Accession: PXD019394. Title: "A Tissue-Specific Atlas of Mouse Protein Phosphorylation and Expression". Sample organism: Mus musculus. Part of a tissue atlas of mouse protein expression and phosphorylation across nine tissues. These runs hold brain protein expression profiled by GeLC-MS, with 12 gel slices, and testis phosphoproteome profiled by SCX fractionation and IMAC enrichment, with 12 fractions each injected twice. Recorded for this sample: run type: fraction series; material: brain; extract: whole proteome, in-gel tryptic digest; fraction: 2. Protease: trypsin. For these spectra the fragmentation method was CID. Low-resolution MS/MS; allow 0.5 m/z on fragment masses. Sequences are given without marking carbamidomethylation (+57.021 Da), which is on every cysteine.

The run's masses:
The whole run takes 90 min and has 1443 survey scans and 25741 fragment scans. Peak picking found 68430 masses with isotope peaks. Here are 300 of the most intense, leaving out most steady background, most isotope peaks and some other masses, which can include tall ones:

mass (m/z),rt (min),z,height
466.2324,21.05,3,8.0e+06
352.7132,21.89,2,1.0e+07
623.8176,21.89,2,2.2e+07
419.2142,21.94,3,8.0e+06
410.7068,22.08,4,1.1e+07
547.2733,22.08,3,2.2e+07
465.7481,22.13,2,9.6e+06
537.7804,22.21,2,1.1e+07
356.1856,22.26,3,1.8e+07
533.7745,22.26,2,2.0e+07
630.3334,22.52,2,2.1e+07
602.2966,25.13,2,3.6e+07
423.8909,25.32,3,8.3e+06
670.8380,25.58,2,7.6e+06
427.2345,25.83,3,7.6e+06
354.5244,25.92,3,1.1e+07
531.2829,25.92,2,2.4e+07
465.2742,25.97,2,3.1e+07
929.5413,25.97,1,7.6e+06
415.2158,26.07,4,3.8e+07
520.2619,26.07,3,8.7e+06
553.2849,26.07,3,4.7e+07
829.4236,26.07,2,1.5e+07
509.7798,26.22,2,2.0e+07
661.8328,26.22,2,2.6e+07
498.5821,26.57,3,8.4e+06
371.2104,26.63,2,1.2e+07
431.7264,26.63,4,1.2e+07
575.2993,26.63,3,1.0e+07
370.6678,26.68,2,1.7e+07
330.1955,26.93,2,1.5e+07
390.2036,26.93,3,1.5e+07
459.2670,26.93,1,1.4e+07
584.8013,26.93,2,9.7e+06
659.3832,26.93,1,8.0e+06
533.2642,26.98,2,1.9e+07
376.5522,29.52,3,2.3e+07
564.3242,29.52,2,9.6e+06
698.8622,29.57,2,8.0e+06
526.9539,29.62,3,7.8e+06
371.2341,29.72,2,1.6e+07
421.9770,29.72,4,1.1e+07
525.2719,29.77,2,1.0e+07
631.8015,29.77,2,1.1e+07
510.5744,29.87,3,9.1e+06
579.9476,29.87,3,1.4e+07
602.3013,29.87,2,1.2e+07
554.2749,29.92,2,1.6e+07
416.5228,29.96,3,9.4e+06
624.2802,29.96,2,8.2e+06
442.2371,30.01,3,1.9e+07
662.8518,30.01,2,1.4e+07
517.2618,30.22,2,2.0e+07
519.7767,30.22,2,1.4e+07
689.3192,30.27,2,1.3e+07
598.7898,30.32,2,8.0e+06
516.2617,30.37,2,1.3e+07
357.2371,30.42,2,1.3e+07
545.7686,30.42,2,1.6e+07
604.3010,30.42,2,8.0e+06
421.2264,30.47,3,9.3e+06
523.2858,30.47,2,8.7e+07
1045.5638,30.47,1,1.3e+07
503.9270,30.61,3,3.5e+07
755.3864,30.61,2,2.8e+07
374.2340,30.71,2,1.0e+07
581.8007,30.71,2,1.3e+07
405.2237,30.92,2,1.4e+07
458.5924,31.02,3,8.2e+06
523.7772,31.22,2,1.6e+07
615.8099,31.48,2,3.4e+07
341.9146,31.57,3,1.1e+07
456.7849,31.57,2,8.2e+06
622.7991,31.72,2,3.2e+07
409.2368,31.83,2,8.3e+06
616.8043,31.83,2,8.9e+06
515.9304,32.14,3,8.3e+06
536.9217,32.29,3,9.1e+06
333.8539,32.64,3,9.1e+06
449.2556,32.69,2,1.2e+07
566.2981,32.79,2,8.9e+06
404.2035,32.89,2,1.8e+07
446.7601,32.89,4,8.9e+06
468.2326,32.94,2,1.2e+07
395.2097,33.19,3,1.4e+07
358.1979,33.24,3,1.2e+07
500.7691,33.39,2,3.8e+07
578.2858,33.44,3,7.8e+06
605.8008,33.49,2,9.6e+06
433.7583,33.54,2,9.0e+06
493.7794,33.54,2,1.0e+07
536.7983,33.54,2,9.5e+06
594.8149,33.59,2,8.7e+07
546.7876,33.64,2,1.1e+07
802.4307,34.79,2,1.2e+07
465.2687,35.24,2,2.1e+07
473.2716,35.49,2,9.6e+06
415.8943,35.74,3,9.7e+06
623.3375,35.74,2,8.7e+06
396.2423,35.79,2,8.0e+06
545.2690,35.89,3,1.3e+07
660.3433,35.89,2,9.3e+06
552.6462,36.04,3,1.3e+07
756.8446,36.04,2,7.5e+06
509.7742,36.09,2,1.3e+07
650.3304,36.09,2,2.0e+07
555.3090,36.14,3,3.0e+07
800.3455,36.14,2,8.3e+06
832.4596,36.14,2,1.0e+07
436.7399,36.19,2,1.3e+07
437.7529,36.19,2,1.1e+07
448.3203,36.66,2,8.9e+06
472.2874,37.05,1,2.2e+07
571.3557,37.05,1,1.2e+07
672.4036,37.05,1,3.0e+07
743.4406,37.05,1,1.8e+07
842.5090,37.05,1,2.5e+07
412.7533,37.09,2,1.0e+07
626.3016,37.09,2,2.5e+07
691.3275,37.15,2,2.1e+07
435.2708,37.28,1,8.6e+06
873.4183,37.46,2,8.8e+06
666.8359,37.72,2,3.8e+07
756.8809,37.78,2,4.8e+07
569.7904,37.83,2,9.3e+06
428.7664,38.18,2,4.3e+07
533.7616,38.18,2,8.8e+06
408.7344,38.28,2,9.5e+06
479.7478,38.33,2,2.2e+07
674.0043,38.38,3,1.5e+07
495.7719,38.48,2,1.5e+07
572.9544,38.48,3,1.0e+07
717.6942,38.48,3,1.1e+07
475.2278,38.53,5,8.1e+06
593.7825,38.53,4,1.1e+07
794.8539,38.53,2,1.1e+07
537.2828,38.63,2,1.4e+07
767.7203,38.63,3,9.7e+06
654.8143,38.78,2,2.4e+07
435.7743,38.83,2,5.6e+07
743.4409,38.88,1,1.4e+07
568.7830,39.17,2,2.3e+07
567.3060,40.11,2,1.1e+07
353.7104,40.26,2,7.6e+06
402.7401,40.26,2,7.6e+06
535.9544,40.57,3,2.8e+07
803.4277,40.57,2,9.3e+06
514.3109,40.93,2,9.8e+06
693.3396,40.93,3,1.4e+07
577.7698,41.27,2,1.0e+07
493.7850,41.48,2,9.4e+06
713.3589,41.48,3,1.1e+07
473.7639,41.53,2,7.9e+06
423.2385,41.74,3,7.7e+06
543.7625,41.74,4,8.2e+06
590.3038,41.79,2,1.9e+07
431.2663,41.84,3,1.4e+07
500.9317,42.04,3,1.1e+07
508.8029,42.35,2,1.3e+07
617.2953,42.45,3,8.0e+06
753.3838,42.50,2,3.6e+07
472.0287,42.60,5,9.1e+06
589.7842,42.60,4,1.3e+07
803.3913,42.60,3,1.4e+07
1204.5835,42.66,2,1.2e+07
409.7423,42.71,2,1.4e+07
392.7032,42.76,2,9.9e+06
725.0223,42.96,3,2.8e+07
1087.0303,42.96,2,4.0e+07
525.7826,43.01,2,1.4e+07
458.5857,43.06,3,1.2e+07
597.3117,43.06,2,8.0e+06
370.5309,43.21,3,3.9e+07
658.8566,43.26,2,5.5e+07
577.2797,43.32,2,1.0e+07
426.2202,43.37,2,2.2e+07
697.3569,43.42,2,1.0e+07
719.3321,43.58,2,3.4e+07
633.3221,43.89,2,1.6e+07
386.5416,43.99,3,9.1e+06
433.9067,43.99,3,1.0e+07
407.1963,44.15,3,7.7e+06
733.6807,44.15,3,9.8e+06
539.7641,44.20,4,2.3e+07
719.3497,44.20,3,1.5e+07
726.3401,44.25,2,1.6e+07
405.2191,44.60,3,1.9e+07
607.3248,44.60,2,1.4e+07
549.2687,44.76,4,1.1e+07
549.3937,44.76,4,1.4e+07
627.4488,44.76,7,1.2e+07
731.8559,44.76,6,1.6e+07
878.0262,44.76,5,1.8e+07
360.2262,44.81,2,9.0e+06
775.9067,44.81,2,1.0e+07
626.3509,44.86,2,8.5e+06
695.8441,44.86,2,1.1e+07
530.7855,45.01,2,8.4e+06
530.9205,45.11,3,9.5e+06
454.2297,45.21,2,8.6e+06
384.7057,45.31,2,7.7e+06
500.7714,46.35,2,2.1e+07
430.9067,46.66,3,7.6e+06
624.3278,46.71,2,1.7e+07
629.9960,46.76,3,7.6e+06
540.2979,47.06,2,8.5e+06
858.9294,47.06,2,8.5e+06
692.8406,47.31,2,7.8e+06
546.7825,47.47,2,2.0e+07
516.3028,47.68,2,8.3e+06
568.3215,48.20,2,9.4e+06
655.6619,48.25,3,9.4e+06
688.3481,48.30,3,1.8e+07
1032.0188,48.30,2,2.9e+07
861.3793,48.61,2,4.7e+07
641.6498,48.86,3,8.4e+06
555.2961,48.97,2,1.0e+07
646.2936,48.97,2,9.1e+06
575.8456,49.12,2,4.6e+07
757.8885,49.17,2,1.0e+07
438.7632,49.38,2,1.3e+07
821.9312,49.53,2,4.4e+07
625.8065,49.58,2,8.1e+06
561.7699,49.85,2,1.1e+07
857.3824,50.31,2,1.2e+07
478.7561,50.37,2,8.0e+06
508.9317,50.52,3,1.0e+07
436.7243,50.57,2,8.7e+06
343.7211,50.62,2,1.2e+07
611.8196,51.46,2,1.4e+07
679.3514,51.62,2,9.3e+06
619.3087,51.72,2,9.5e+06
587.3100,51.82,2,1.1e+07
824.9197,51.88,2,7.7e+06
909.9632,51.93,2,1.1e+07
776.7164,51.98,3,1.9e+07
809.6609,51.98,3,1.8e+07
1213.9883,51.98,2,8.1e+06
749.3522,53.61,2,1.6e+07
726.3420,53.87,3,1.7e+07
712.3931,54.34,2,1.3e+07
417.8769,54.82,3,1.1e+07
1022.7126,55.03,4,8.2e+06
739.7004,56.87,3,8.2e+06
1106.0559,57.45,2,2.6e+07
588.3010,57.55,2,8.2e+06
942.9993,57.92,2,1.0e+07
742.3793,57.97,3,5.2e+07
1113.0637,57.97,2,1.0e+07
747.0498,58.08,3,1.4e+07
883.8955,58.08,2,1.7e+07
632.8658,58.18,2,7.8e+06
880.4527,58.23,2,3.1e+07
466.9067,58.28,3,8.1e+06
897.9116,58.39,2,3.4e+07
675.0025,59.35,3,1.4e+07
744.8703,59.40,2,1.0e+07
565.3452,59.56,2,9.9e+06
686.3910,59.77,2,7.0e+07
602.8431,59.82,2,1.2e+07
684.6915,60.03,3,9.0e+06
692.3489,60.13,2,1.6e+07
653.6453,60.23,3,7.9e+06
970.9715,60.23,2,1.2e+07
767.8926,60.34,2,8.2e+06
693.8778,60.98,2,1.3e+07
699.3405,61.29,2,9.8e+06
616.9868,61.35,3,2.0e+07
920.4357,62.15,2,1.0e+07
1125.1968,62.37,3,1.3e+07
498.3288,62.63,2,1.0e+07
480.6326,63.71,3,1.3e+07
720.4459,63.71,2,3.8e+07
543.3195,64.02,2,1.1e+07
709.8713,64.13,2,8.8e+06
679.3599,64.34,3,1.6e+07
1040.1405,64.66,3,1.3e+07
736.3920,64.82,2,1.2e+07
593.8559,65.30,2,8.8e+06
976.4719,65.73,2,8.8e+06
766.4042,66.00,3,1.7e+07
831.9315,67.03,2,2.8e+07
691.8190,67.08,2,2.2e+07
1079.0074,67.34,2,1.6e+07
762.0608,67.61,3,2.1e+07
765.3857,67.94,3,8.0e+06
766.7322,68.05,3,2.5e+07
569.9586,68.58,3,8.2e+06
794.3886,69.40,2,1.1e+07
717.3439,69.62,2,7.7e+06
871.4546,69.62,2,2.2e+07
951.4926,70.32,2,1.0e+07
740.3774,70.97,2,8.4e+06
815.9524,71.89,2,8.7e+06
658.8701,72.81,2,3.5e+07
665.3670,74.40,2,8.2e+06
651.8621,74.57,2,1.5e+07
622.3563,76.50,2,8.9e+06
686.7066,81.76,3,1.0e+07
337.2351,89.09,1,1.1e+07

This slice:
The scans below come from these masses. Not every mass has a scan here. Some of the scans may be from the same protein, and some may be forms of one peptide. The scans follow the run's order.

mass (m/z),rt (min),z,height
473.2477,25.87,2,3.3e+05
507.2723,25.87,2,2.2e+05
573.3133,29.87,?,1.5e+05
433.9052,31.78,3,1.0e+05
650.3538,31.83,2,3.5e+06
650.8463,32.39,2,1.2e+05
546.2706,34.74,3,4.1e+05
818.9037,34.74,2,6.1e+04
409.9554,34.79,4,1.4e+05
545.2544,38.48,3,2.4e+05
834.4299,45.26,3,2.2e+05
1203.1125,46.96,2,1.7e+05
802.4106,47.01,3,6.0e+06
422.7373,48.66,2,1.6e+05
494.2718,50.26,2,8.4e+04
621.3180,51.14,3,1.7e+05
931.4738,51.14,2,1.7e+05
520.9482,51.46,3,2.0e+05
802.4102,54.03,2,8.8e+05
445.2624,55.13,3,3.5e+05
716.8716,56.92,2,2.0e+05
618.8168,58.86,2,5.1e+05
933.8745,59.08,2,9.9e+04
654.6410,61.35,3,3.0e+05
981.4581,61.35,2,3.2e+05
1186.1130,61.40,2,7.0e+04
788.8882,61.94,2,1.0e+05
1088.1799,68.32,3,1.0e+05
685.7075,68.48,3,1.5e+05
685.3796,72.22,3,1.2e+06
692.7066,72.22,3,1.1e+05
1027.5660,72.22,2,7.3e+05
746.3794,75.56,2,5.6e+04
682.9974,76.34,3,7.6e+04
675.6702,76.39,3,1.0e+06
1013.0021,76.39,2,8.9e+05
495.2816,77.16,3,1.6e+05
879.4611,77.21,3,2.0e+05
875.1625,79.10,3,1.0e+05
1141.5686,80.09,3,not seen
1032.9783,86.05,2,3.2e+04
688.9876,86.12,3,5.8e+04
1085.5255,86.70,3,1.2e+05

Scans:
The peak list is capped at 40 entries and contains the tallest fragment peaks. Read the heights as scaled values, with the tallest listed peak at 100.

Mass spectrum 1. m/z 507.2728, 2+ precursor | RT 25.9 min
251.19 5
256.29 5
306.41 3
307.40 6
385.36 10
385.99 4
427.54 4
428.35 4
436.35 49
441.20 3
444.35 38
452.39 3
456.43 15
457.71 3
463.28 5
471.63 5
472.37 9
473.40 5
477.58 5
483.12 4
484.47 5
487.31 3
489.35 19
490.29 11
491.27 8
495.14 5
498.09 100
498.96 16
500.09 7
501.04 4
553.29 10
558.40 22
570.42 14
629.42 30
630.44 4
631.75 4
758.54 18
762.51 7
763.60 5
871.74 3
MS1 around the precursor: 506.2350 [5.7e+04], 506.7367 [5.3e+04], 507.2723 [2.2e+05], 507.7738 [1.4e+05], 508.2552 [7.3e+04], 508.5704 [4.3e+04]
Sequences that fit:
* AALEANPTAR - 99%
Marked peaks: 444.35 [y4+], 558.40 [y5+ +N], 629.42 [y6+ +A], 758.54 [y7+ +E], 436.35 [y8++ +L], 256.29 [b3+ +AAL], 385.36 [b4+ +E], 456.43 [b5+ +A], 570.42 [b6+ +N], 553.29 [b6-NH3+], 498.09 [precursor-H2O++], 630.44 [y6+ isotope]

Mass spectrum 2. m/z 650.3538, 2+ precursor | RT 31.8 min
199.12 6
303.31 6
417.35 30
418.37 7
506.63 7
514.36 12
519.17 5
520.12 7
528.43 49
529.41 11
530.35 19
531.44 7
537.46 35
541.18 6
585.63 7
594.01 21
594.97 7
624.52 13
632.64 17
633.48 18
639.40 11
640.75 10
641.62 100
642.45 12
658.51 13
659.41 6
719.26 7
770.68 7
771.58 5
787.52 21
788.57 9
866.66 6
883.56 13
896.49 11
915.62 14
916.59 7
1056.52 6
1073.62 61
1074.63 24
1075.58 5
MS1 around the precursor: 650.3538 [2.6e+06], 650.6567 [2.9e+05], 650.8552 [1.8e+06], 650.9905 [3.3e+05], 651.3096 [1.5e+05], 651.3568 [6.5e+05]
Sequences that fit:
* IIGTQEQLNQR - 99%
Marked peaks: 303.31 [y2+ +QR], 417.35 [y3+ +N], 530.35 [y4+ +L], 658.51 [y5+ +Q], 787.52 [y6+ +E], 915.62 [y7+ +Q], 1073.62 [y9+ +GT], 537.46 [y9++], 594.01 [y10++ +I], 883.56 [b8+], 1056.52 [y9-NH3+], 528.43 [y9-H2O++], 624.52 [b6-H2O+], 866.66 [b8-NH3+], 641.62 [precursor-H2O++], 418.37 [y3+ isotope], 531.44 [y4+ isotope], 659.41 [y5+ isotope], 788.57 [y6+ isotope], 916.59 [y7+ isotope], 1074.63 [y9+ isotope]

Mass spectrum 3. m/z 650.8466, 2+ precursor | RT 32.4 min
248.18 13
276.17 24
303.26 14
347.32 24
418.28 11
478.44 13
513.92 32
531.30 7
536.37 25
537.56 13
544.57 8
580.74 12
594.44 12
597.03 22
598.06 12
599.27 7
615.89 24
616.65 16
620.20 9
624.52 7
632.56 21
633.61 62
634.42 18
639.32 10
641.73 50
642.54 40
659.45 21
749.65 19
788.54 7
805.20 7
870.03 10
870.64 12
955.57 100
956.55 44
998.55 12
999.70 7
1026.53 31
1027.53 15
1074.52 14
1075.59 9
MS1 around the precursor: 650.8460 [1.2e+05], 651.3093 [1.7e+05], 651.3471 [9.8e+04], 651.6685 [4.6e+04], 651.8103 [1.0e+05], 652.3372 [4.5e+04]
Sequences that fit:
* IIGTQEQLN(deam)QR - 98%
Marked peaks: 303.26 [y2+ +QR], 418.28 [y3+ +N(deam)], 531.30 [y4+ +L], 659.45 [y5+ +Q], 788.54 [y6+ +E], 1074.52 [y9+ +GTQ], 594.44 [y10++ +I], 998.55 [b9+], 624.52 [b6-H2O+], 641.73 [precursor-H2O++], 999.70 [b9+ isotope], 1075.59 [y9+ isotope]

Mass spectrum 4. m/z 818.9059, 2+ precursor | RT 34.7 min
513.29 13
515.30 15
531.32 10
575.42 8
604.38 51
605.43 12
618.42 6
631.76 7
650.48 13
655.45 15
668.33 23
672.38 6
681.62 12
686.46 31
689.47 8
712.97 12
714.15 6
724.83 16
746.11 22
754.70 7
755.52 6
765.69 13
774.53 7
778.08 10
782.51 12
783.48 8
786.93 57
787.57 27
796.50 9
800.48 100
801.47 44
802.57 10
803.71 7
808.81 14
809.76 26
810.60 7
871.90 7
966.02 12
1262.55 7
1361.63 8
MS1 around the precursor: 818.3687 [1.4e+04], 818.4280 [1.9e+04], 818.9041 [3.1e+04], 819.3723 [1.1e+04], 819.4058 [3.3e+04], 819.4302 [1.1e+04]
Sequences that fit:
* VLDHAM(ox)EAEHLVEK - 99%
Marked peaks: 712.97 [y12++], 575.42 [b10++], 1262.55 [b11+ +L], 631.76 [b11++], 1361.63 [b12+ +V], 681.62 [b12++], 746.11 [b13++ +E], 655.45 [y11++ or a6+], 809.76 [precursor-H2O++]

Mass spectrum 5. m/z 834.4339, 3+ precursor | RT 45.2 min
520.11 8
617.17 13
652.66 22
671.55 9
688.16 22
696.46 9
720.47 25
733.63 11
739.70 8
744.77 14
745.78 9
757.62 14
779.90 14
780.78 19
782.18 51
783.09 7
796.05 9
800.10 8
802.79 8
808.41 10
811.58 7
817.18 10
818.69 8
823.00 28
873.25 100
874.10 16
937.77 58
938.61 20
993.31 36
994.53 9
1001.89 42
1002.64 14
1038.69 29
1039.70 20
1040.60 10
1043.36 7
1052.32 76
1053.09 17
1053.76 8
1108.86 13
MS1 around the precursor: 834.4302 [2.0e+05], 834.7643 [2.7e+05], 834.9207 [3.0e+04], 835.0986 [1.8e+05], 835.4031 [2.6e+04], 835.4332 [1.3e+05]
Sequences that fit:
* VGELTQEAN(deam)ALAAGHPAQAPAINTR - 40%
* VGELTQEANALAAGHPAQ(deam)APAINTR - 40%
* VGELTQEANALAAGHPAQAPAIN(deam)TR - 10%
Marked peaks under the best match: 671.55 [y6+], 1038.69 [y10+], 520.11 [y10++], 617.17 [y12++ +GH], 652.66 [y13++ +A], 688.16 [y14++ +A], 744.77 [y15++ +L], 779.90 [y16++ +A], 873.25 [y18++ +AN(deam)], 937.77 [y19++ +E], 1001.89 [y20++ +Q], 1052.32 [y21++ +T], 1108.86 [y22++ +L], 739.70 [y22+++], 780.78 [b16++], 1039.70 [y10+ isotope]

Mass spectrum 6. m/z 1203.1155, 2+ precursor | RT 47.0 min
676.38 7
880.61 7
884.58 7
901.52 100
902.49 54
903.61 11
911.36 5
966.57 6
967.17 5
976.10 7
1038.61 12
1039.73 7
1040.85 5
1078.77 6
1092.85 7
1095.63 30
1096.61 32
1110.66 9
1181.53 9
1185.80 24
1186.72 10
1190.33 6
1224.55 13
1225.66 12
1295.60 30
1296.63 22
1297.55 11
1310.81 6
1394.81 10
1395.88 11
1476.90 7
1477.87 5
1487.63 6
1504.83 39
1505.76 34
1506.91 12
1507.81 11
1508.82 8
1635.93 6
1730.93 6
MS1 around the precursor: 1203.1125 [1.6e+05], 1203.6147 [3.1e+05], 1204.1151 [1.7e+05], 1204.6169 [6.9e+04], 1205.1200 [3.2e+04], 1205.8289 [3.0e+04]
Sequences that fit:
* LTLEQGQQLVAEGHPGANQASTR - 99%
Marked peaks: 676.38 [y6+], 901.52 [y9+ +PGA], 1038.61 [y10+ +H], 1095.63 [y11+ +G], 1224.55 [y12+ +E], 1295.60 [y13+ +A], 1394.81 [y14+ +V], 1635.93 [y16+ +QL], 1110.66 [b10+], 1181.53 [b11+ +A], 1310.81 [b12+ +E], 1504.83 [b14+ +GH], 884.58 [y9-NH3+], 880.61 [b8-H2O+], 1092.85 [b10-H2O+], 1487.63 [b14-NH3+], 1476.90 [a14+], 902.49 [y9+ isotope], 1296.63 [y13+ isotope], 1395.88 [y14+ isotope], 1505.76 [b14+ isotope]

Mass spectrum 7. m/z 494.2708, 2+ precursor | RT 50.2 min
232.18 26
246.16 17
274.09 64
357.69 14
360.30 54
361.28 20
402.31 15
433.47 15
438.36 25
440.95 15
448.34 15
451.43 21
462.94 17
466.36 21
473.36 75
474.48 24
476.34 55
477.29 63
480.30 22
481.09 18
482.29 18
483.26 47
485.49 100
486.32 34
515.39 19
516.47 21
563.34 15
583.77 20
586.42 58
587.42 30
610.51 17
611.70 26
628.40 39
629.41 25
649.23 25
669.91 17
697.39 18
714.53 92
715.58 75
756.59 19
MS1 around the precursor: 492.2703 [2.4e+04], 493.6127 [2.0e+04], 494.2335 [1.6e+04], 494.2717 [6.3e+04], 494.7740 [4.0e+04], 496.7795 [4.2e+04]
Sequences that fit:
* SWQLLQGR - 99%
Marked peaks: 232.18 [y2+ +GR], 360.30 [y3+ +Q], 473.36 [y4+ +L], 586.42 [y5+ +L], 714.53 [y6+ +Q], 274.09 [b2+ +SW], 402.31 [b3+ +Q], 515.39 [b4+ +L], 628.40 [b5+ +L], 756.59 [b6+ +Q], 246.16 [a2+], 485.49 [precursor-H2O++], 474.48 [y4+ isotope], 587.42 [y5+ isotope]

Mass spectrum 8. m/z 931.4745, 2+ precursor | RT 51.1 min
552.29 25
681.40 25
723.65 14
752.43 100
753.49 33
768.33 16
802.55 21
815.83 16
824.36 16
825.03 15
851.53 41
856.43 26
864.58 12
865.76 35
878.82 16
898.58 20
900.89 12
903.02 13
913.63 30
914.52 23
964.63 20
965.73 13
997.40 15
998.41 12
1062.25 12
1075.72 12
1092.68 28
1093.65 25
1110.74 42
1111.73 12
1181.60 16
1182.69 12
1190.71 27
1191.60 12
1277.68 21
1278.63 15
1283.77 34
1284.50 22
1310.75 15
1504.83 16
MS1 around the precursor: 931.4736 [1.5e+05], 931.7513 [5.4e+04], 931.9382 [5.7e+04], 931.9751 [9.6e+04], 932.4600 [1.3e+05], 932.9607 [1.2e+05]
Relative to scan 6, the neutral mass is about 543.28 Da lighter. Recurring here: scan 6's b10+, b12+ and b14+. Shifted by that mass: that scan's y11+ to 552.29 (y6+ here), y12+ to 681.40 (y7+ here), y13+ to 752.43 (y8+ here), y14+ to 851.53 (y9+ here), y16+ to 1092.68 (y11+ here).
Sequences that fit:
* LTLEQGQQLVAEGHPGAN - 99%
Marked peaks: 552.29 [y6+], 681.40 [y7+ +E], 752.43 [y8+ +A], 851.53 [y9+ +V], 964.63 [y10+ +L], 1092.68 [y11+ +Q], 1277.68 [y13+ +GQ], 898.58 [b8+], 1110.74 [b10+ +LV], 1310.75 [b12+ +AE], 1504.83 [b14+ +GH], 865.76 [b17++ +PGA], 753.49 [y8+ isotope], 965.73 [y10+ isotope], 1111.73 [b10+ isotope], 1278.63 [y13+ isotope]

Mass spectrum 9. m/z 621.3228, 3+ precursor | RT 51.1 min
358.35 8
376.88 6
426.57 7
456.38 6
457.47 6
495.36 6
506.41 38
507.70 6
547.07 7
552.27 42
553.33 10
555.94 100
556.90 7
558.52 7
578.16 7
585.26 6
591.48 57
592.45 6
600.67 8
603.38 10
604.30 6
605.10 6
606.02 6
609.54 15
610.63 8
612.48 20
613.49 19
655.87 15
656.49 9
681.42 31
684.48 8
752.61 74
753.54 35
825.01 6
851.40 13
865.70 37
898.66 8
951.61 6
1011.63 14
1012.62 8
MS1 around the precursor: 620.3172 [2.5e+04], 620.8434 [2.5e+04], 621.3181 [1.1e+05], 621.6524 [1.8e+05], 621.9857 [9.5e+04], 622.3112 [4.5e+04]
The same neutral mass as scan 8, in a different charge state and at about the same time. The peaks in common include scan 8's b8+, b17++, y6+, y7+, y8+ and y9+.
Sequences that fit:
* LTLEQGQQLVAEGHPGAN - 99%
Marked peaks: 358.35 [y4+], 495.36 [y5+ +H], 552.27 [y6+ +G], 681.42 [y7+ +E], 752.61 [y8+ +A], 851.40 [y9+ +V], 426.57 [y9++], 457.47 [b4+], 585.26 [b5+ +Q], 898.66 [b8+ +GQQ], 1011.63 [b9+ +L], 506.41 [b9++], 555.94 [b10++ +V], 591.48 [b11++ +A], 655.87 [b12++ +E], 684.48 [b13++ +G], 865.70 [b17++], 553.33 [y6+ isotope], 753.54 [y8+ isotope], 1012.62 [b9+ isotope]

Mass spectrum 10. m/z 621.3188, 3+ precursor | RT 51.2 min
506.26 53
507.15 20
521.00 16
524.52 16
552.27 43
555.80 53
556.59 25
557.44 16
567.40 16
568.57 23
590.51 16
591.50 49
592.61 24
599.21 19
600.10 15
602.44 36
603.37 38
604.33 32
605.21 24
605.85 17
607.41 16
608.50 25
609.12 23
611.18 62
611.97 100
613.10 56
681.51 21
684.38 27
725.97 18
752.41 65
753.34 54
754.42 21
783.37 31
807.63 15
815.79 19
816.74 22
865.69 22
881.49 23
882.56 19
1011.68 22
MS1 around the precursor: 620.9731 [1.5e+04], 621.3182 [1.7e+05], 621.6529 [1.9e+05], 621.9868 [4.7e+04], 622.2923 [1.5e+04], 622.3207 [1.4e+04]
Same neutral mass as scan 8, in a different charge state and at about the same time. Recurring here: that scan's b17++, y6+, y7+ and y8+.
Sequences that fit:
* LTLEQGQQLVAEGHPGAN - 90%
Marked peaks: 552.27 [y6+], 681.51 [y7+ +E], 752.41 [y8+ +A], 611.18 [y12++], 1011.68 [b9+], 506.26 [b9++], 555.80 [b10++ +V], 591.50 [b11++ +A], 684.38 [b13++ +EG], 865.69 [b17++], 567.40 [b5-H2O+], 881.49 [b8-NH3+]

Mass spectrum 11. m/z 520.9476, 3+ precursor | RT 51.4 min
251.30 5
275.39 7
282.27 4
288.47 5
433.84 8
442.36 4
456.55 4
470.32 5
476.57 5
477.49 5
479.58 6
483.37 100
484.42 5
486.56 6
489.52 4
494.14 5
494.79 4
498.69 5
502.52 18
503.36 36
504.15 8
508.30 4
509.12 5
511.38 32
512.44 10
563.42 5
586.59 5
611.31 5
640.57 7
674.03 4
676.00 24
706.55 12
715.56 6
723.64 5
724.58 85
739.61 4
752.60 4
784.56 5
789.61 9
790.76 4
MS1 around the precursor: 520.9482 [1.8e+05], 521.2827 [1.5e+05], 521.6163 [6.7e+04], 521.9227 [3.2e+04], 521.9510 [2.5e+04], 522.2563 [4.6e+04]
Sequences that fit:
* IPEGASLAMSLTDKK - 90%
Marked peaks: 503.36 [y9++], 611.31 [y12++ +GAS], 676.00 [y13++ +E], 724.58 [y14++ +P], 483.37 [y14+++]

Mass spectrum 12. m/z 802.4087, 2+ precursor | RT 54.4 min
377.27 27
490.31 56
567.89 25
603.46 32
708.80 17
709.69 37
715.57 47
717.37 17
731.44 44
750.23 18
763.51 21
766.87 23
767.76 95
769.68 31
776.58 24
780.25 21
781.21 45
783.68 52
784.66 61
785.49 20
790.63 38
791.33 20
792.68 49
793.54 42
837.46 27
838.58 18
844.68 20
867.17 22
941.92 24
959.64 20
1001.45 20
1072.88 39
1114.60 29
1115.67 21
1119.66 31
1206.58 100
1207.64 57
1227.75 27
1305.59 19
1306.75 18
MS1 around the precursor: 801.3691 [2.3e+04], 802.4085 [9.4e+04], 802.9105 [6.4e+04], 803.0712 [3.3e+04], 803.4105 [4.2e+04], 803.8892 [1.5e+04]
Sequences that fit:
* IGQVSCDIQIISDR - 99%
Marked peaks: 377.27 [y3+ +SDR], 490.31 [y4+ +I], 603.46 [y5+ +I], 731.44 [y6+ +Q], 844.68 [y7+ +I], 959.64 [y8+ +D], 1119.66 [y9+ +C], 1206.58 [y10+ +S], 1305.59 [y11+ +V], 717.37 [y12++ +Q], 1001.45 [b9+], 1114.60 [b10+ +I], 1227.75 [b11+ +I], 1115.67 [b10+ isotope], 1207.64 [y10+ isotope], 1306.75 [y11+ isotope]

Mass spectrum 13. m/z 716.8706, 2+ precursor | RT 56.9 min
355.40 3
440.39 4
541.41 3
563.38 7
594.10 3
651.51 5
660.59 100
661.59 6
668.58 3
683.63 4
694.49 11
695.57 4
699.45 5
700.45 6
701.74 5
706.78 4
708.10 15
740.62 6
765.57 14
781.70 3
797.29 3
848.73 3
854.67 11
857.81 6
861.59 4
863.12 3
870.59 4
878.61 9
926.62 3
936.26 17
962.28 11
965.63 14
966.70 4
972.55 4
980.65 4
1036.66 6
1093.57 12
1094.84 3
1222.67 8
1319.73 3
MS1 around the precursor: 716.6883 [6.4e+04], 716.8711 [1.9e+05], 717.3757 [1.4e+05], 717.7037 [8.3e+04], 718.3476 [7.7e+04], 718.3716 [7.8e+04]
Sequences that fit:
* IPEGASLAMSLTDK - 99%
Marked peaks: 563.38 [y5+], 694.49 [y6+ +M], 765.57 [y7+ +A], 878.61 [y8+ +L], 965.63 [y9+ +S], 1036.66 [y10+ +A], 1093.57 [y11+ +G], 1222.67 [y12+ +E], 1319.73 [y13+ +P], 660.59 [y13++], 668.58 [b7+], 870.59 [b9+ +AM], 861.59 [y8-NH3+], 440.39 [a5+], 708.10 [precursor-H2O++], 695.57 [y6+ isotope], 966.70 [y9+ isotope]

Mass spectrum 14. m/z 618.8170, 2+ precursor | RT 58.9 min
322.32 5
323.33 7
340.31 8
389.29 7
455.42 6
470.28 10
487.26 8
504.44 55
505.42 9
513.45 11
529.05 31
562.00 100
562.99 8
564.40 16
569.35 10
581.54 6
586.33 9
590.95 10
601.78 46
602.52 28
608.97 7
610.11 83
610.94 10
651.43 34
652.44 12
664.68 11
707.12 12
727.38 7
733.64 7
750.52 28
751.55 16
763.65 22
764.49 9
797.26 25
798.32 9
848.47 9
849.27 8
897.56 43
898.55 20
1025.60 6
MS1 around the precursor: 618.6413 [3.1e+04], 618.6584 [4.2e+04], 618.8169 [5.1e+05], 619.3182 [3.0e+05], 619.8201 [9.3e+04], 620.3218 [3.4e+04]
Sequences that fit:
* NPQFVFDIEK - 99%
Marked peaks: 389.29 [y3+ +IEK], 504.44 [y4+ +D], 651.43 [y5+ +F], 750.52 [y6+ +V], 897.56 [y7+ +F], 1025.60 [y8+ +Q], 513.45 [y8++], 562.00 [y9++ +P], 340.31 [b3+ +NPQ], 487.26 [b4+ +F], 586.33 [b5+ +V], 848.47 [b7+ +FD], 322.32 [b3-H2O+], 323.33 [b3-NH3+], 470.28 [b4-NH3+], 569.35 [b5-NH3+], 610.11 [precursor-H2O++], 505.42 [y4+ isotope], 652.44 [y5+ isotope], 751.55 [y6+ isotope], 898.55 [y7+ isotope]

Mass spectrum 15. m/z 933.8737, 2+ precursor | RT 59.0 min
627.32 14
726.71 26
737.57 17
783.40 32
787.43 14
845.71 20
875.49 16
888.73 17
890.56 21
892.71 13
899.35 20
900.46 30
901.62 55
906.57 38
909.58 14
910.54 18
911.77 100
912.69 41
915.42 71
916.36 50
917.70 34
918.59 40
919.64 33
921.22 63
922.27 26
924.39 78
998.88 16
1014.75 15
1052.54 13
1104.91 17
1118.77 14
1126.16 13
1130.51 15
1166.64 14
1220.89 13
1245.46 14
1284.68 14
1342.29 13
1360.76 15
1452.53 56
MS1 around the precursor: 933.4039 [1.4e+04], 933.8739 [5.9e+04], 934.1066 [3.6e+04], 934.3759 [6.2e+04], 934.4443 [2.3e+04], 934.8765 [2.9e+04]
Sequences that fit:
* WDLPDSDWDN(deam)DSSSAR - 65%
* other - 35%
Marked peaks: 1452.53 [y13+], 726.71 [y13++], 783.40 [y14++ +L], 627.32 [b5+], 1130.51 [b9+], 1245.46 [b10+ +N(deam)], 924.39 [precursor-H2O++]

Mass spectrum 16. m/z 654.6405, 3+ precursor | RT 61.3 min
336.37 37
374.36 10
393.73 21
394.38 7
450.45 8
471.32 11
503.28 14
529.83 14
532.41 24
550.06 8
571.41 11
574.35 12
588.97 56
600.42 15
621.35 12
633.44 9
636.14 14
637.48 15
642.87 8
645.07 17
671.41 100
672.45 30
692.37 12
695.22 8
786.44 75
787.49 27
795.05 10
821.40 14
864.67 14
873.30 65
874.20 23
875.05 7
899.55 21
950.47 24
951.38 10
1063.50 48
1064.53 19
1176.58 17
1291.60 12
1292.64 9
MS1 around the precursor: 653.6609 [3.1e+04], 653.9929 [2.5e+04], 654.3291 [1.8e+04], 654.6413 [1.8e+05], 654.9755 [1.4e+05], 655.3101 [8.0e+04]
Sequences that fit:
* AYADEAAEELLDPAEAQR - 99%
Marked peaks: 374.36 [y3+ +AQR], 503.28 [y4+ +E], 574.35 [y5+ +A], 671.41 [y6+ +P], 336.37 [y6++], 786.44 [y7+ +D], 393.73 [y7++], 899.55 [y8+ +L], 450.45 [y8++], 571.41 [y10++ +EL], 636.14 [y11++ +E], 864.67 [y16++], 621.35 [b6+], 692.37 [b7+ +A], 821.40 [b8+ +E], 950.47 [b9+ +E], 1063.50 [b10+ +L], 532.41 [b10++], 1176.58 [b11+ +L], 588.97 [b11++], 1291.60 [b12+ +D], 695.22 [b13++ +P], 795.05 [b15++ +AE], 637.48 [b12-H2O++], 672.45 [y6+ isotope], 787.49 [y7+ isotope], 951.38 [b9+ isotope], 1064.53 [b10+ isotope], 1292.64 [b12+ isotope]

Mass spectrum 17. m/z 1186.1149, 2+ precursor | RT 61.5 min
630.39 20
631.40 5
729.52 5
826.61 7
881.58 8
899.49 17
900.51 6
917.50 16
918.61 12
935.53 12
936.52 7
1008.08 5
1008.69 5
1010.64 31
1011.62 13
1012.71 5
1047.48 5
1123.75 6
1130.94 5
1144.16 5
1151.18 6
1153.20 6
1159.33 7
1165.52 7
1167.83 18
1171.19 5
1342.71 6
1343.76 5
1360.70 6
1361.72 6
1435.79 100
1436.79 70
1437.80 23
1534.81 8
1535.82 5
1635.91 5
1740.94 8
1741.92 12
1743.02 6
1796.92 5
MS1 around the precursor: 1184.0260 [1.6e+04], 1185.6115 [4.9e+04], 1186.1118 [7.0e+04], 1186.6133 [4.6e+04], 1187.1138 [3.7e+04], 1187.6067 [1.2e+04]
Sequences that fit:
* TATSITCTVPGGTLPSPVPVCVR isolated at M+1 - 90%
Marked peaks: 630.39 [y5+], 729.52 [y6+ +V], 826.61 [y7+ +P], 1010.64 [y9+ +PS], 1123.75 [y10+ +L], 1435.79 [y14+], 1534.81 [y15+ +V], 1635.91 [y16+ +T], 935.53 [b9+], 1360.70 [b14+], 1740.94 [b18+], 917.50 [b9-H2O+], 1342.71 [b14-H2O+], 631.40 [y5+ isotope], 918.61 [b9-H2O+ isotope], 936.52 [b9+ isotope], 1011.62 [y9+ isotope], 1343.76 [b14-H2O+ isotope], 1361.72 [b14+ isotope], 1436.79 [y14+ isotope], 1535.82 [y15+ isotope]

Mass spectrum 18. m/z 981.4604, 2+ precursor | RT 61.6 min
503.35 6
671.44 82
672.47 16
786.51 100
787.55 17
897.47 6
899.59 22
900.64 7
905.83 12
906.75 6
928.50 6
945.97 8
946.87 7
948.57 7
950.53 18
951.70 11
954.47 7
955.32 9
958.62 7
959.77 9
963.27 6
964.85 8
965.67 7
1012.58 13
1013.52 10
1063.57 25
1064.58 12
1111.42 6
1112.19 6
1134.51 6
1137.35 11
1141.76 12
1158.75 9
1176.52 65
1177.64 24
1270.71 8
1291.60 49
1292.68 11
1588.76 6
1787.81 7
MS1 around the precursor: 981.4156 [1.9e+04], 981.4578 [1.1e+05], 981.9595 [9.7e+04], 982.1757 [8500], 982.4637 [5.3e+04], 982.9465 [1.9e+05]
The same neutral mass as scan 16, at another charge and at about the same time. Recurring here: scan 16's b9+, b10+, b11+, b12+, y4+, y6+, y7+ and y8+.
Sequences that fit:
* AYADEAAEELLDPAEAQR - 99%
Marked peaks: 503.35 [y4+], 671.44 [y6+ +PA], 786.51 [y7+ +D], 899.59 [y8+ +L], 1012.58 [y9+ +L], 1141.76 [y10+ +E], 1270.71 [y11+ +E], 945.97 [y17++], 950.53 [b9+], 1063.57 [b10+ +L], 1176.52 [b11+ +L], 1291.60 [b12+ +D], 1588.76 [b15+ +PAE], 1787.81 [b17+ +AQ], 1158.75 [b11-H2O+], 672.47 [y6+ isotope], 787.55 [y7+ isotope], 900.64 [y8+ isotope], 951.70 [b9+ isotope], 1013.52 [y9+ isotope], 1064.58 [b10+ isotope], 1177.64 [b11+ isotope], 1292.68 [b12+ isotope]

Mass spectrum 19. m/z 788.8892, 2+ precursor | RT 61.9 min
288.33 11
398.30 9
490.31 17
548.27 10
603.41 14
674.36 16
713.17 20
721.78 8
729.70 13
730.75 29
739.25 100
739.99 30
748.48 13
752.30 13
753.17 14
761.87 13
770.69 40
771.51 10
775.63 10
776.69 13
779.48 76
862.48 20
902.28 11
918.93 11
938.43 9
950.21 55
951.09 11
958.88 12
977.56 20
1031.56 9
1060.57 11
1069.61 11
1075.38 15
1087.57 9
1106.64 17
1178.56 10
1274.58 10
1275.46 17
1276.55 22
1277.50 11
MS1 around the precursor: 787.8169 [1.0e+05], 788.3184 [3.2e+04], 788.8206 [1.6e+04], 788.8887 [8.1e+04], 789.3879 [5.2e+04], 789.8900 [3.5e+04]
Sequences that fit:
* ELDLEDSTALSDLR - 99%
Marked peaks: 288.33 [y2+ +LR], 490.31 [y4+ +SD], 603.41 [y5+ +L], 674.36 [y6+ +A], 775.63 [y7+ +T], 862.48 [y8+ +S], 977.56 [y9+ +D], 1106.64 [y10+ +E], 1087.57 [b10+], 1069.61 [b10-H2O+], 779.48 [precursor-H2O++]

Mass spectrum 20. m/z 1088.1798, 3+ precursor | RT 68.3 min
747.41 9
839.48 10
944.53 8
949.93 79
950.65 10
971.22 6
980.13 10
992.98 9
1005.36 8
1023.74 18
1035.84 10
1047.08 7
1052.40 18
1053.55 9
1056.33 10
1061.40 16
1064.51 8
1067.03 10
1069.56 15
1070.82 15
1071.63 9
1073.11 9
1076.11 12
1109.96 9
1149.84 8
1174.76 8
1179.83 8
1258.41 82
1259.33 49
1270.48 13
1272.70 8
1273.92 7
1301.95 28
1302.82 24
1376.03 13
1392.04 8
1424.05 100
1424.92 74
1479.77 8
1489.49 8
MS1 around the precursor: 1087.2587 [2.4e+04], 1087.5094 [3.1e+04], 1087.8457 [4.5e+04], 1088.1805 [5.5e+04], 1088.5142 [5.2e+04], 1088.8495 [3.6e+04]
Sequences that fit:
* TEGGAPPTATPAGASGDSTSADGLWGLPVEHAER - 55%
* ASQEPFSPAEDVM(ox)ETDLLEGLAANQDRPSK isolated at M+1 - 15%
* other - 30%
Marked peaks under the best match: 1424.05 [y29++], 949.93 [y29+++], 1035.84 [b24++], 950.65 [y8+ or b22++], 1376.03 [y28++ or b30++]

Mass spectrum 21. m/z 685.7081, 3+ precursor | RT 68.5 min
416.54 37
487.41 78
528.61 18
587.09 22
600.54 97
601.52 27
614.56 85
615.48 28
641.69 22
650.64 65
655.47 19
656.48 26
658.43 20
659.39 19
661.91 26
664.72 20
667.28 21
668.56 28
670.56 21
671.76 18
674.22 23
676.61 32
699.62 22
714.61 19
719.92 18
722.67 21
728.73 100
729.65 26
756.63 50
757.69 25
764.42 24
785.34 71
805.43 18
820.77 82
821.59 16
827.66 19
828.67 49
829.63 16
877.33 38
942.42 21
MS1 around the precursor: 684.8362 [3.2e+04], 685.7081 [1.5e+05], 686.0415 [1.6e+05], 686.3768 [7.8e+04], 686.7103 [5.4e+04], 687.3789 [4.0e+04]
Sequences that fit:
* VIESTQGLGN(deam)DLAGVLALQR - 60%
* VIESTQ(deam)GLGNDLAGVLALQR - 35%
Marked peaks under the best match: 416.54 [y3+ +LQR], 487.41 [y4+ +A], 600.54 [y5+ +L], 699.62 [y6+ +V], 756.63 [y7+ +G], 827.66 [y8+ +A], 528.61 [y10++ +DL], 614.56 [y12++ +GN(deam)], 658.43 [b6+], 828.67 [b8+ +GL], 650.64 [b13++], 728.73 [b15++ +GV], 785.34 [b16++ +L], 820.77 [b17++ +A], 877.33 [b18++ +L], 641.69 [b13-H2O++], 601.52 [y5+ isotope], 757.69 [y7+ isotope], 829.63 [b8+ isotope]

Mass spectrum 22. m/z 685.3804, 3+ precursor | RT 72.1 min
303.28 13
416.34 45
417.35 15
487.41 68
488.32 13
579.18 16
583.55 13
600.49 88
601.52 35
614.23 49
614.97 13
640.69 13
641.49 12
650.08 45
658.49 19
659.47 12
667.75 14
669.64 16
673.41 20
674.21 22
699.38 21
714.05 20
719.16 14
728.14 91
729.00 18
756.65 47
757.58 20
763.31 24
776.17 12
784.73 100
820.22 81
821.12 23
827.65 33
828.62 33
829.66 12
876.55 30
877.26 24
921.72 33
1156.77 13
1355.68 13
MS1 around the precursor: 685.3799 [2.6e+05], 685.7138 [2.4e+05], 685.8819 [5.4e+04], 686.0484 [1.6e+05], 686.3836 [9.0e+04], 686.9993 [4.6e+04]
Sequences that fit:
* VIESTQGLGNDLAGVLALQR - 99%
Marked peaks: 303.28 [y2+ +QR], 416.34 [y3+ +L], 487.41 [y4+ +A], 600.49 [y5+ +L], 756.65 [y7+ +GV], 827.65 [y8+ +A], 763.31 [y15++], 921.72 [y18++ +EST], 658.49 [b6+], 650.08 [b13++], 1355.68 [b14+ +G], 728.14 [b15++ +V], 784.73 [b16++ +L], 820.22 [b17++ +A], 876.55 [b18++ +L], 583.55 [y5-NH3+], 669.64 [b14-H2O++], 719.16 [b15-H2O++], 614.23 [y12++ or b12++], 699.38 [y14++ or y6+], 417.35 [y3+ isotope], 488.32 [y4+ isotope], 601.52 [y5+ isotope], 757.58 [y7+ isotope]

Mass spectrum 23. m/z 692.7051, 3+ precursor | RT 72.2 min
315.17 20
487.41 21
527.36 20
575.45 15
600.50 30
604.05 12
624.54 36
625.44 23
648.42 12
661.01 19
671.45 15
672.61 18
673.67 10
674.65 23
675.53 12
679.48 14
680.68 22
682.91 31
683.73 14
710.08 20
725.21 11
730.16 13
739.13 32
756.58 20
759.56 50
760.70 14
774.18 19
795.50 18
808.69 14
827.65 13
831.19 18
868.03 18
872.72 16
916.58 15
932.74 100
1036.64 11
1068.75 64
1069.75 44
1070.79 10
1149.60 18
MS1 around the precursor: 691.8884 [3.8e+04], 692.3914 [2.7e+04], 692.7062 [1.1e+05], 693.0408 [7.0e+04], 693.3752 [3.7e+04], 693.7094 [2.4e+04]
Sequences that fit:
* VIESTQGLGNDLAGVLALQR + a sodium ion in place of a proton (+21.982 Da) (site open) - 40%
* other - 60%
Marked peaks: 487.41 [y4+], 600.50 [y5+ +L], 756.58 [y7+ +GV], 827.65 [y8+ +A], 710.08 [y14++], 774.18 [y15++ +Q], 868.03 [y17++ +ST], 932.74 [y18++ +E], 661.01 [b13++], 739.13 [b15++ +GV], 795.50 [b16++ +L], 831.19 [b17++ +A], 672.61 [y13-H2O++], 730.16 [b15-H2O++]

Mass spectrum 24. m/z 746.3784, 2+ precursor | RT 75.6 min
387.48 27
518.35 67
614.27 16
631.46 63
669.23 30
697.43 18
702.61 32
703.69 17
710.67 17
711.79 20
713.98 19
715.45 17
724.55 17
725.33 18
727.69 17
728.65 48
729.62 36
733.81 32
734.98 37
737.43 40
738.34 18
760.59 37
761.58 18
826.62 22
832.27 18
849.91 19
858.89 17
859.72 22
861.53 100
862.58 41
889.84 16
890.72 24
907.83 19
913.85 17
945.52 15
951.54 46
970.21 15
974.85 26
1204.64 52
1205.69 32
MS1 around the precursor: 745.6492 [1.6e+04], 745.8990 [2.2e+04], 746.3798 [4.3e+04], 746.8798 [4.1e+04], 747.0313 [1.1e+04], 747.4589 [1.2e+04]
Sequences that fit:
* WTDDLTELMLVR - 99%
Marked peaks: 387.48 [y3+ +LVR], 760.59 [y6+ +ELM], 974.85 [y8+ +LT], 1204.64 [y10+ +DD], 518.35 [b4+ or y4+], 631.46 [b5+ or y5+], 861.53 [y7+ or b7+], 737.43 [precursor-H2O++], 761.58 [y6+ isotope], 1205.69 [y10+ isotope]

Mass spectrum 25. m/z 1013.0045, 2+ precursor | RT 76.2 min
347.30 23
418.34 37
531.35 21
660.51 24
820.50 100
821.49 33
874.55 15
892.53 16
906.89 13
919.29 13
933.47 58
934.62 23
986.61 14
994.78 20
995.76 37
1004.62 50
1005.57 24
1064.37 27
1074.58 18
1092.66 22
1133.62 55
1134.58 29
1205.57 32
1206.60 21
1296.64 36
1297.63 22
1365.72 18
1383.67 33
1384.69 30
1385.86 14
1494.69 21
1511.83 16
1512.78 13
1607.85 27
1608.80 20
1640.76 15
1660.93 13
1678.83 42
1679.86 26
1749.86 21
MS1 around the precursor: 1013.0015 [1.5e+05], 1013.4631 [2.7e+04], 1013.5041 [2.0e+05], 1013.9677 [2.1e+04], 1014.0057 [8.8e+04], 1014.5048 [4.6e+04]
Sequences that fit:
* VATLEQSYEALCELAATR - 99%
Marked peaks: 347.30 [y3+ +ATR], 418.34 [y4+ +A], 531.35 [y5+ +L], 660.51 [y6+ +E], 820.50 [y7+ +C], 933.47 [y8+ +L], 1004.62 [y9+ +A], 1133.62 [y10+ +E], 1296.64 [y11+ +Y], 1383.67 [y12+ +S], 1511.83 [y13+ +Q], 1640.76 [y14+ +E], 892.53 [b8+], 1092.66 [b10+ +EA], 1205.57 [b11+ +L], 1365.72 [b12+ +C], 1494.69 [b13+ +E], 1607.85 [b14+ +L], 1678.83 [b15+ +A], 1749.86 [b16+ +A], 986.61 [y9-H2O+], 874.55 [b8-H2O+], 1074.58 [b10-H2O+], 1660.93 [b15-H2O+], 821.49 [y7+ isotope], 934.62 [y8+ isotope], 1005.57 [y9+ isotope], 1134.58 [y10+ isotope], 1206.60 [b11+ isotope], 1297.63 [y11+ isotope], 1384.69 [y12+ isotope], 1512.78 [y13+ isotope], 1608.80 [b14+ isotope], 1679.86 [b15+ isotope]

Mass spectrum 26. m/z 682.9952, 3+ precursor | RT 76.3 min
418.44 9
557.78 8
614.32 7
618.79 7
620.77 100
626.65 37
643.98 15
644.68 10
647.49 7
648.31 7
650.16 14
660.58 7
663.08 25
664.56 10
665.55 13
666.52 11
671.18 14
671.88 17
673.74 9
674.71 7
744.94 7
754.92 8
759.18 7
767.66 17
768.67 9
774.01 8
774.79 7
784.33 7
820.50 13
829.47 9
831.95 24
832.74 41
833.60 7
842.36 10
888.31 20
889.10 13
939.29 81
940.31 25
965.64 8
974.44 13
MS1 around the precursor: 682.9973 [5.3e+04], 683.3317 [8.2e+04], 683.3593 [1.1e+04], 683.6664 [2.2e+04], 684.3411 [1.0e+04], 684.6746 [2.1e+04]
Sequences that fit:
* VATLEQSYEALCELAATR with a sodium ion in place of a proton (+21.982 Da) (unlocalised) - 40%
* other - 60%
Marked peaks: 418.44 [y4+], 820.50 [y7+ +CEL], 767.66 [y13++], 831.95 [y14++ +E], 888.31 [y15++ +L], 939.29 [y16++ +T], 974.44 [y17++ +A], 557.78 [b10++], 965.64 [y17-H2O++]

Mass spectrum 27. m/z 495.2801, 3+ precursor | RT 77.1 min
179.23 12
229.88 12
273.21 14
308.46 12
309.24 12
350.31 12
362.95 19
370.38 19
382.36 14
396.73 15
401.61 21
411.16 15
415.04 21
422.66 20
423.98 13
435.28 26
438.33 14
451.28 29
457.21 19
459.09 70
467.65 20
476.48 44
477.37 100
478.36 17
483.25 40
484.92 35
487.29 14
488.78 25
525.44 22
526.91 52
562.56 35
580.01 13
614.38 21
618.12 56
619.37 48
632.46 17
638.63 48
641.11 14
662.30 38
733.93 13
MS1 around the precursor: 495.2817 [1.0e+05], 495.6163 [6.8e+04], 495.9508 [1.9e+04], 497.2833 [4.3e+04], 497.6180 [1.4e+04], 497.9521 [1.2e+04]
Sequences that fit:
* CSLASLLTIALHGK - 99%
Marked peaks: 525.44 [y5+], 638.63 [y6+ +I], 370.38 [y7++ +T], 483.25 [y9++ +LL], 526.91 [y10++ +S], 562.56 [y11++ +A], 662.30 [y13++ +SL], 632.46 [b6+], 423.98 [b8++ +LT], 641.11 [b12++], 614.38 [b6-H2O+], 415.04 [b8-H2O++]

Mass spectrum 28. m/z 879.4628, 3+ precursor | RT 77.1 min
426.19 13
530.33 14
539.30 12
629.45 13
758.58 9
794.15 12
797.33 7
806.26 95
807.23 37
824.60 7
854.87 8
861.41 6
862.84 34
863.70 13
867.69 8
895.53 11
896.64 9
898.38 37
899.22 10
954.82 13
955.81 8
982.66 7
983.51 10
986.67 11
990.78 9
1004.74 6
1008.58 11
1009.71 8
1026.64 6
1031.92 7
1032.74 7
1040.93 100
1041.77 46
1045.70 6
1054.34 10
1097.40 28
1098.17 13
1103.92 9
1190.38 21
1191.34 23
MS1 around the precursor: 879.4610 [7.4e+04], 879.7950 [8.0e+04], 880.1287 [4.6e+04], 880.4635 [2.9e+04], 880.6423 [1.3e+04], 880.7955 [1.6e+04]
Sequences that fit:
* EQWLN(deam)GLALPERLEDLEVVQQR - 85%
* other - 15%
Marked peaks: 530.33 [y4+], 629.45 [y5+ +V], 758.58 [y6+ +E], 986.67 [y8+ +DL], 806.26 [y13++], 862.84 [y14++ +L], 898.38 [y15++ +A], 954.82 [y16++ +L], 983.51 [y17++ +G], 1040.93 [y18++ +N(deam)], 1097.40 [y19++ +L], 1190.38 [y20++ +W], 794.15 [y20+++], 1026.64 [b9+], 1004.74 [b17++], 1054.34 [b18++ +V], 1103.92 [b19++ +V], 426.19 [b3-H2O+], 539.30 [b4-H2O+], 824.60 [b7-H2O+], 895.53 [b8-H2O+], 1008.58 [b9-H2O+], 1009.71 [b9-H2O+ isotope]

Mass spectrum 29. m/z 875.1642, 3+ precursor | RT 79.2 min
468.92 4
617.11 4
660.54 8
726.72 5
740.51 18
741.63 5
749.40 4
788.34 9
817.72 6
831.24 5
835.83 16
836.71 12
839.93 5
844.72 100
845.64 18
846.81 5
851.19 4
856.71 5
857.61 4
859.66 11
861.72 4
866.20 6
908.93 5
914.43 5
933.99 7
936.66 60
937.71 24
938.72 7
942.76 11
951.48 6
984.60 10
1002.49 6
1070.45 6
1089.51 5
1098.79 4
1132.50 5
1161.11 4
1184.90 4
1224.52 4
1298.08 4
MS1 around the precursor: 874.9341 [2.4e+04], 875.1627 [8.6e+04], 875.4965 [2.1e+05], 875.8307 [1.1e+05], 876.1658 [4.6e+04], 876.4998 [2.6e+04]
Sequences that fit:
* WLAEVSHLPLSGLGNIPVPLQQVR - 90%
Marked peaks: 740.51 [y6+], 788.34 [b15++], 942.76 [b18++ +IPV], 835.83 [b16-H2O++ or y16-H2O++], 844.72 [y16++ or b16++], 936.66 [y8+ or b8+], 741.63 [y6+ isotope]

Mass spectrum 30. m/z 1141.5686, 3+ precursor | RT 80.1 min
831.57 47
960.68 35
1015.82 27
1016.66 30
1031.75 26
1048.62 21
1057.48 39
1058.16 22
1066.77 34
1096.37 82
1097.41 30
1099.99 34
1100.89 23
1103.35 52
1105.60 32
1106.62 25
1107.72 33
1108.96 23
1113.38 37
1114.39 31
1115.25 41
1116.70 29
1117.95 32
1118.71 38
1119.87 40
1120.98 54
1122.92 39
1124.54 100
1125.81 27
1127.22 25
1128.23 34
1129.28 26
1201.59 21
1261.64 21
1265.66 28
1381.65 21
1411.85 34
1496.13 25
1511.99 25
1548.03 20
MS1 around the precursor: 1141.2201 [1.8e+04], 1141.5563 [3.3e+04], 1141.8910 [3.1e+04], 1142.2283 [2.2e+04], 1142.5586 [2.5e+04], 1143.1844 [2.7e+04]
Sequences that fit:
* SPSPVANTEAAVNQDIAYYQALSAEGLQTDAAR isolated at M+1 - 20%
* SPSPVANTEAAVN(deam)QDIAYYQALSAEGLQTDAAR - 15%
* SPSPVANTEAAVNQDIAYYQ(deam)ALSAEGLQTDAAR - 10%
* SPSPVAN(deam)TEAAVNQDIAYYQALSAEGLQTDAAR - 5%
* other - 50%
Marked peaks under the best match: 831.57 [y8+], 960.68 [y9+ +E], 1031.75 [y10+ +A], 1118.71 [y11+ +S], 1124.54 [b12+], 1096.37 [b21++], 1381.65 [b27++], 1496.13 [b29++ +QT]

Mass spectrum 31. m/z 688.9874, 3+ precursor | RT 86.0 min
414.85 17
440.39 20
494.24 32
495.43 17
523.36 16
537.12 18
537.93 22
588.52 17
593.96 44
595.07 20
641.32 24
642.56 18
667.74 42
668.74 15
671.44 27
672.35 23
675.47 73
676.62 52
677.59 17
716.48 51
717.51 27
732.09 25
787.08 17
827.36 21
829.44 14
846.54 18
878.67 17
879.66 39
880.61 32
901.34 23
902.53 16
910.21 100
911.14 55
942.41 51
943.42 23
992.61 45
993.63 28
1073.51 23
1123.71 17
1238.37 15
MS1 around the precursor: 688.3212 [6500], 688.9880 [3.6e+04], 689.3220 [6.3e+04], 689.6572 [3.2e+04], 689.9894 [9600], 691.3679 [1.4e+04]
Sequences that fit:
* VFQDLLYLMDWM(ox)AEM(ox)K - 99%
Marked peaks: 494.24 [y4+], 641.32 [y5+ +M(ox)], 827.36 [y6+ +W], 942.41 [y7+ +D], 1073.51 [y8+ +M], 537.12 [y8++], 593.96 [y9++ +L], 675.47 [y10++ +Y], 732.09 [y11++ +L], 910.21 [y14++ +QDL], 716.48 [b6+], 440.39 [b7++ +Y], 992.61 [b8+ +L], 1123.71 [b9+ +M], 717.51 [b6+ isotope], 943.42 [y7+ isotope], 993.63 [b8+ isotope]

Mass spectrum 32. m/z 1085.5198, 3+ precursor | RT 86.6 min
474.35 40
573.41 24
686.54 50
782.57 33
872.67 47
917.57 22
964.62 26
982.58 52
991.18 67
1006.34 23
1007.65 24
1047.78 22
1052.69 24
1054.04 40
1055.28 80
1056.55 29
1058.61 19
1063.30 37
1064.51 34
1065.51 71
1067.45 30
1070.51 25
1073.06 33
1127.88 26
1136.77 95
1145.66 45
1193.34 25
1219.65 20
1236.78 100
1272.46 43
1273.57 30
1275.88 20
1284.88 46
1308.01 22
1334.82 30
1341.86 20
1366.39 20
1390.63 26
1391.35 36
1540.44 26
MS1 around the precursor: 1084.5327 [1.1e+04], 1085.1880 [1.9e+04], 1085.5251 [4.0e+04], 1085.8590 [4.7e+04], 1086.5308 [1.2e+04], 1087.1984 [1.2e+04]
Sequences that fit:
* AQQLAQAASLYQFQADAN(deam)DM(ox)EAWLVDALR - 45%
* AQQLAQAASLYQFQ(deam)ADANDM(ox)EAWLVDALR - 30%
* AQQLAQAASLYQ(deam)FQADANDM(ox)EAWLVDALR - 15%
* other - 10%
Marked peaks under the best match: 474.35 [y4+], 573.41 [y5+ +V], 686.54 [y6+ +L], 872.67 [y7+ +W], 1219.65 [y10+ +M(ox)EA], 1334.82 [y11+ +D], 1272.46 [y22++], 1308.01 [y23++ +A], 782.57 [b8+], 982.58 [b10+ +SL], 1145.66 [b11+ +Y], 1341.86 [b24++], 1391.35 [b25++ +V], 964.62 [b10-H2O+]

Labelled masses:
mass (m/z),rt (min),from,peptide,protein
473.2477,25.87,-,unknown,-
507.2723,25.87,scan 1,AALEANPTAR,Plxnd1
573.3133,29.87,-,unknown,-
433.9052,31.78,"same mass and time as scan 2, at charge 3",IIGTQEQLNQR,Sptbn2
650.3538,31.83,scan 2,IIGTQEQLNQR,Sptbn2
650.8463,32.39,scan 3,IIGTQEQLN(deam)QR,Sptbn2
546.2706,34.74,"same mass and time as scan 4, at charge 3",VLDHAM(ox)EAEHLVEK,Sptbn2
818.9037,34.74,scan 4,VLDHAM(ox)EAEHLVEK,Sptbn2
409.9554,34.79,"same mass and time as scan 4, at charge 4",VLDHAM(ox)EAEHLVEK,Sptbn2
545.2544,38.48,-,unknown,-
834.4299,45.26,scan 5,VGELTQEAN(deam)ALAAGHPAQAPAINTR (site uncertain),Sptbn2
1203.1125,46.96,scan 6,LTLEQGQQLVAEGHPGANQASTR,Sptbn2
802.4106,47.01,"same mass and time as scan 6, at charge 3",LTLEQGQQLVAEGHPGANQASTR,Sptbn2
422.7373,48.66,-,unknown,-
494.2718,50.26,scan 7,SWQLLQGR,Syne1
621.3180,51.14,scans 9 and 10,LTLEQGQQLVAEGHPGAN,Sptbn2
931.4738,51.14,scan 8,LTLEQGQQLVAEGHPGAN,Sptbn2
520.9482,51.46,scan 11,IPEGASLAMSLTDKK,Plxnd1
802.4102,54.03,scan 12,IGQVSCDIQIISDR,Plxnd1
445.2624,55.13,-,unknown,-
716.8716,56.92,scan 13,IPEGASLAMSLTDK,Plxnd1
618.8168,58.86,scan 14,NPQFVFDIEK,Plxnd1
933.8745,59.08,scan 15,WDLPDSDWDN(deam)DSSSAR (uncertain),"Sptbn2, if the peptide is right"
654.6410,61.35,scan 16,AYADEAAEELLDPAEAQR,Plxnd1
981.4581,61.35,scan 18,AYADEAAEELLDPAEAQR,Plxnd1
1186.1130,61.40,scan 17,TATSITCTVPGGTLPSPVPVCVR isolated at M+1,Plxnd1
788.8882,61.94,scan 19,ELDLEDSTALSDLR,Syne1
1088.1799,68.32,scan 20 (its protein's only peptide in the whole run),TEGGAPPTATPAGASGDSTSADGLWGLPVEHAER (uncertain),"Dtwd2, if the peptide is right (rests on one peptide)"
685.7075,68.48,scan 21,VIESTQGLGN(deam)DLAGVLALQR (site uncertain),Sptbn2
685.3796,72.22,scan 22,VIESTQGLGNDLAGVLALQR,Sptbn2
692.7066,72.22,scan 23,VIESTQGLGNDLAGVLALQR with a sodium ion in place of a proton (+21.982 Da) (unlocalised) (only a guess),"Sptbn2, if the peptide is right"
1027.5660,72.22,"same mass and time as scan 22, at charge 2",VIESTQGLGNDLAGVLALQR,Sptbn2
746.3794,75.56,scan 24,WTDDLTELMLVR,Syne1
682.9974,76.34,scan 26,"VATLEQSYEALCELAATR, carrying a sodium ion in place of a proton (+21.982 Da) at an undetermined site (only a guess)","Sptbn2, if the peptide is right"
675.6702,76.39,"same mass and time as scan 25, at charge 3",VATLEQSYEALCELAATR,Sptbn2
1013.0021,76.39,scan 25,VATLEQSYEALCELAATR,Sptbn2
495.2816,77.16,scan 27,CSLASLLTIALHGK,Plxnd1
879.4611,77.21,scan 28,EQWLN(deam)GLALPERLEDLEVVQQR,Sptbn2
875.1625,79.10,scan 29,WLAEVSHLPLSGLGNIPVPLQQVR,Syne1
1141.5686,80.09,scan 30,SPSPVANTEAAVNQDIAYYQALSAEGLQTDAAR isolated at M+1 (only a guess),"Syne1, if the peptide is right"
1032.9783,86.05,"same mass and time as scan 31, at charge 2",VFQDLLYLMDWM(ox)AEM(ox)K,Sptbn2
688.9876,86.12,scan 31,VFQDLLYLMDWM(ox)AEM(ox)K,Sptbn2
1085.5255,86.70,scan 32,AQQLAQAASLYQFQADAN(deam)DM(ox)EAWLVDALR (site uncertain),Sptbn2

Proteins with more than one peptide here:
- Scans 1, 11, 12, 13, 14, 16, 17, 18 and 27: 8 peptides of Plexin-D1 (Plxnd1, Q3UH93). These scans cover residues 1030-1052, 1147-1164, 1217-1230, 1442-1455, 1644-1658, 1778-1787 and 1890-1899 of its 1925 residues.
- Scans 2, 3, 4, 5, 6, 8, 9, 10, 21, 22, 25, 28, 31 and 32: 10 peptides of Spectrin beta chain (Sptbn2, Q68FG2). These scans cover residues 296-309, 536-551, 616-633, 699-721, 740-768, 872-893, 929-939, 980-999 and 1015-1039 of its 2388 residues. Scans 15, 23 and 26 may belong here too.
- Scans 7, 19, 24 and 29: 4 peptides of Nesprin-1 (Syne1, Q6ZWR6). These scans cover residues 7005-7012, 7581-7604, 7727-7738 and 8230-8243 of its 8799 residues. Scan 30 may belong here too.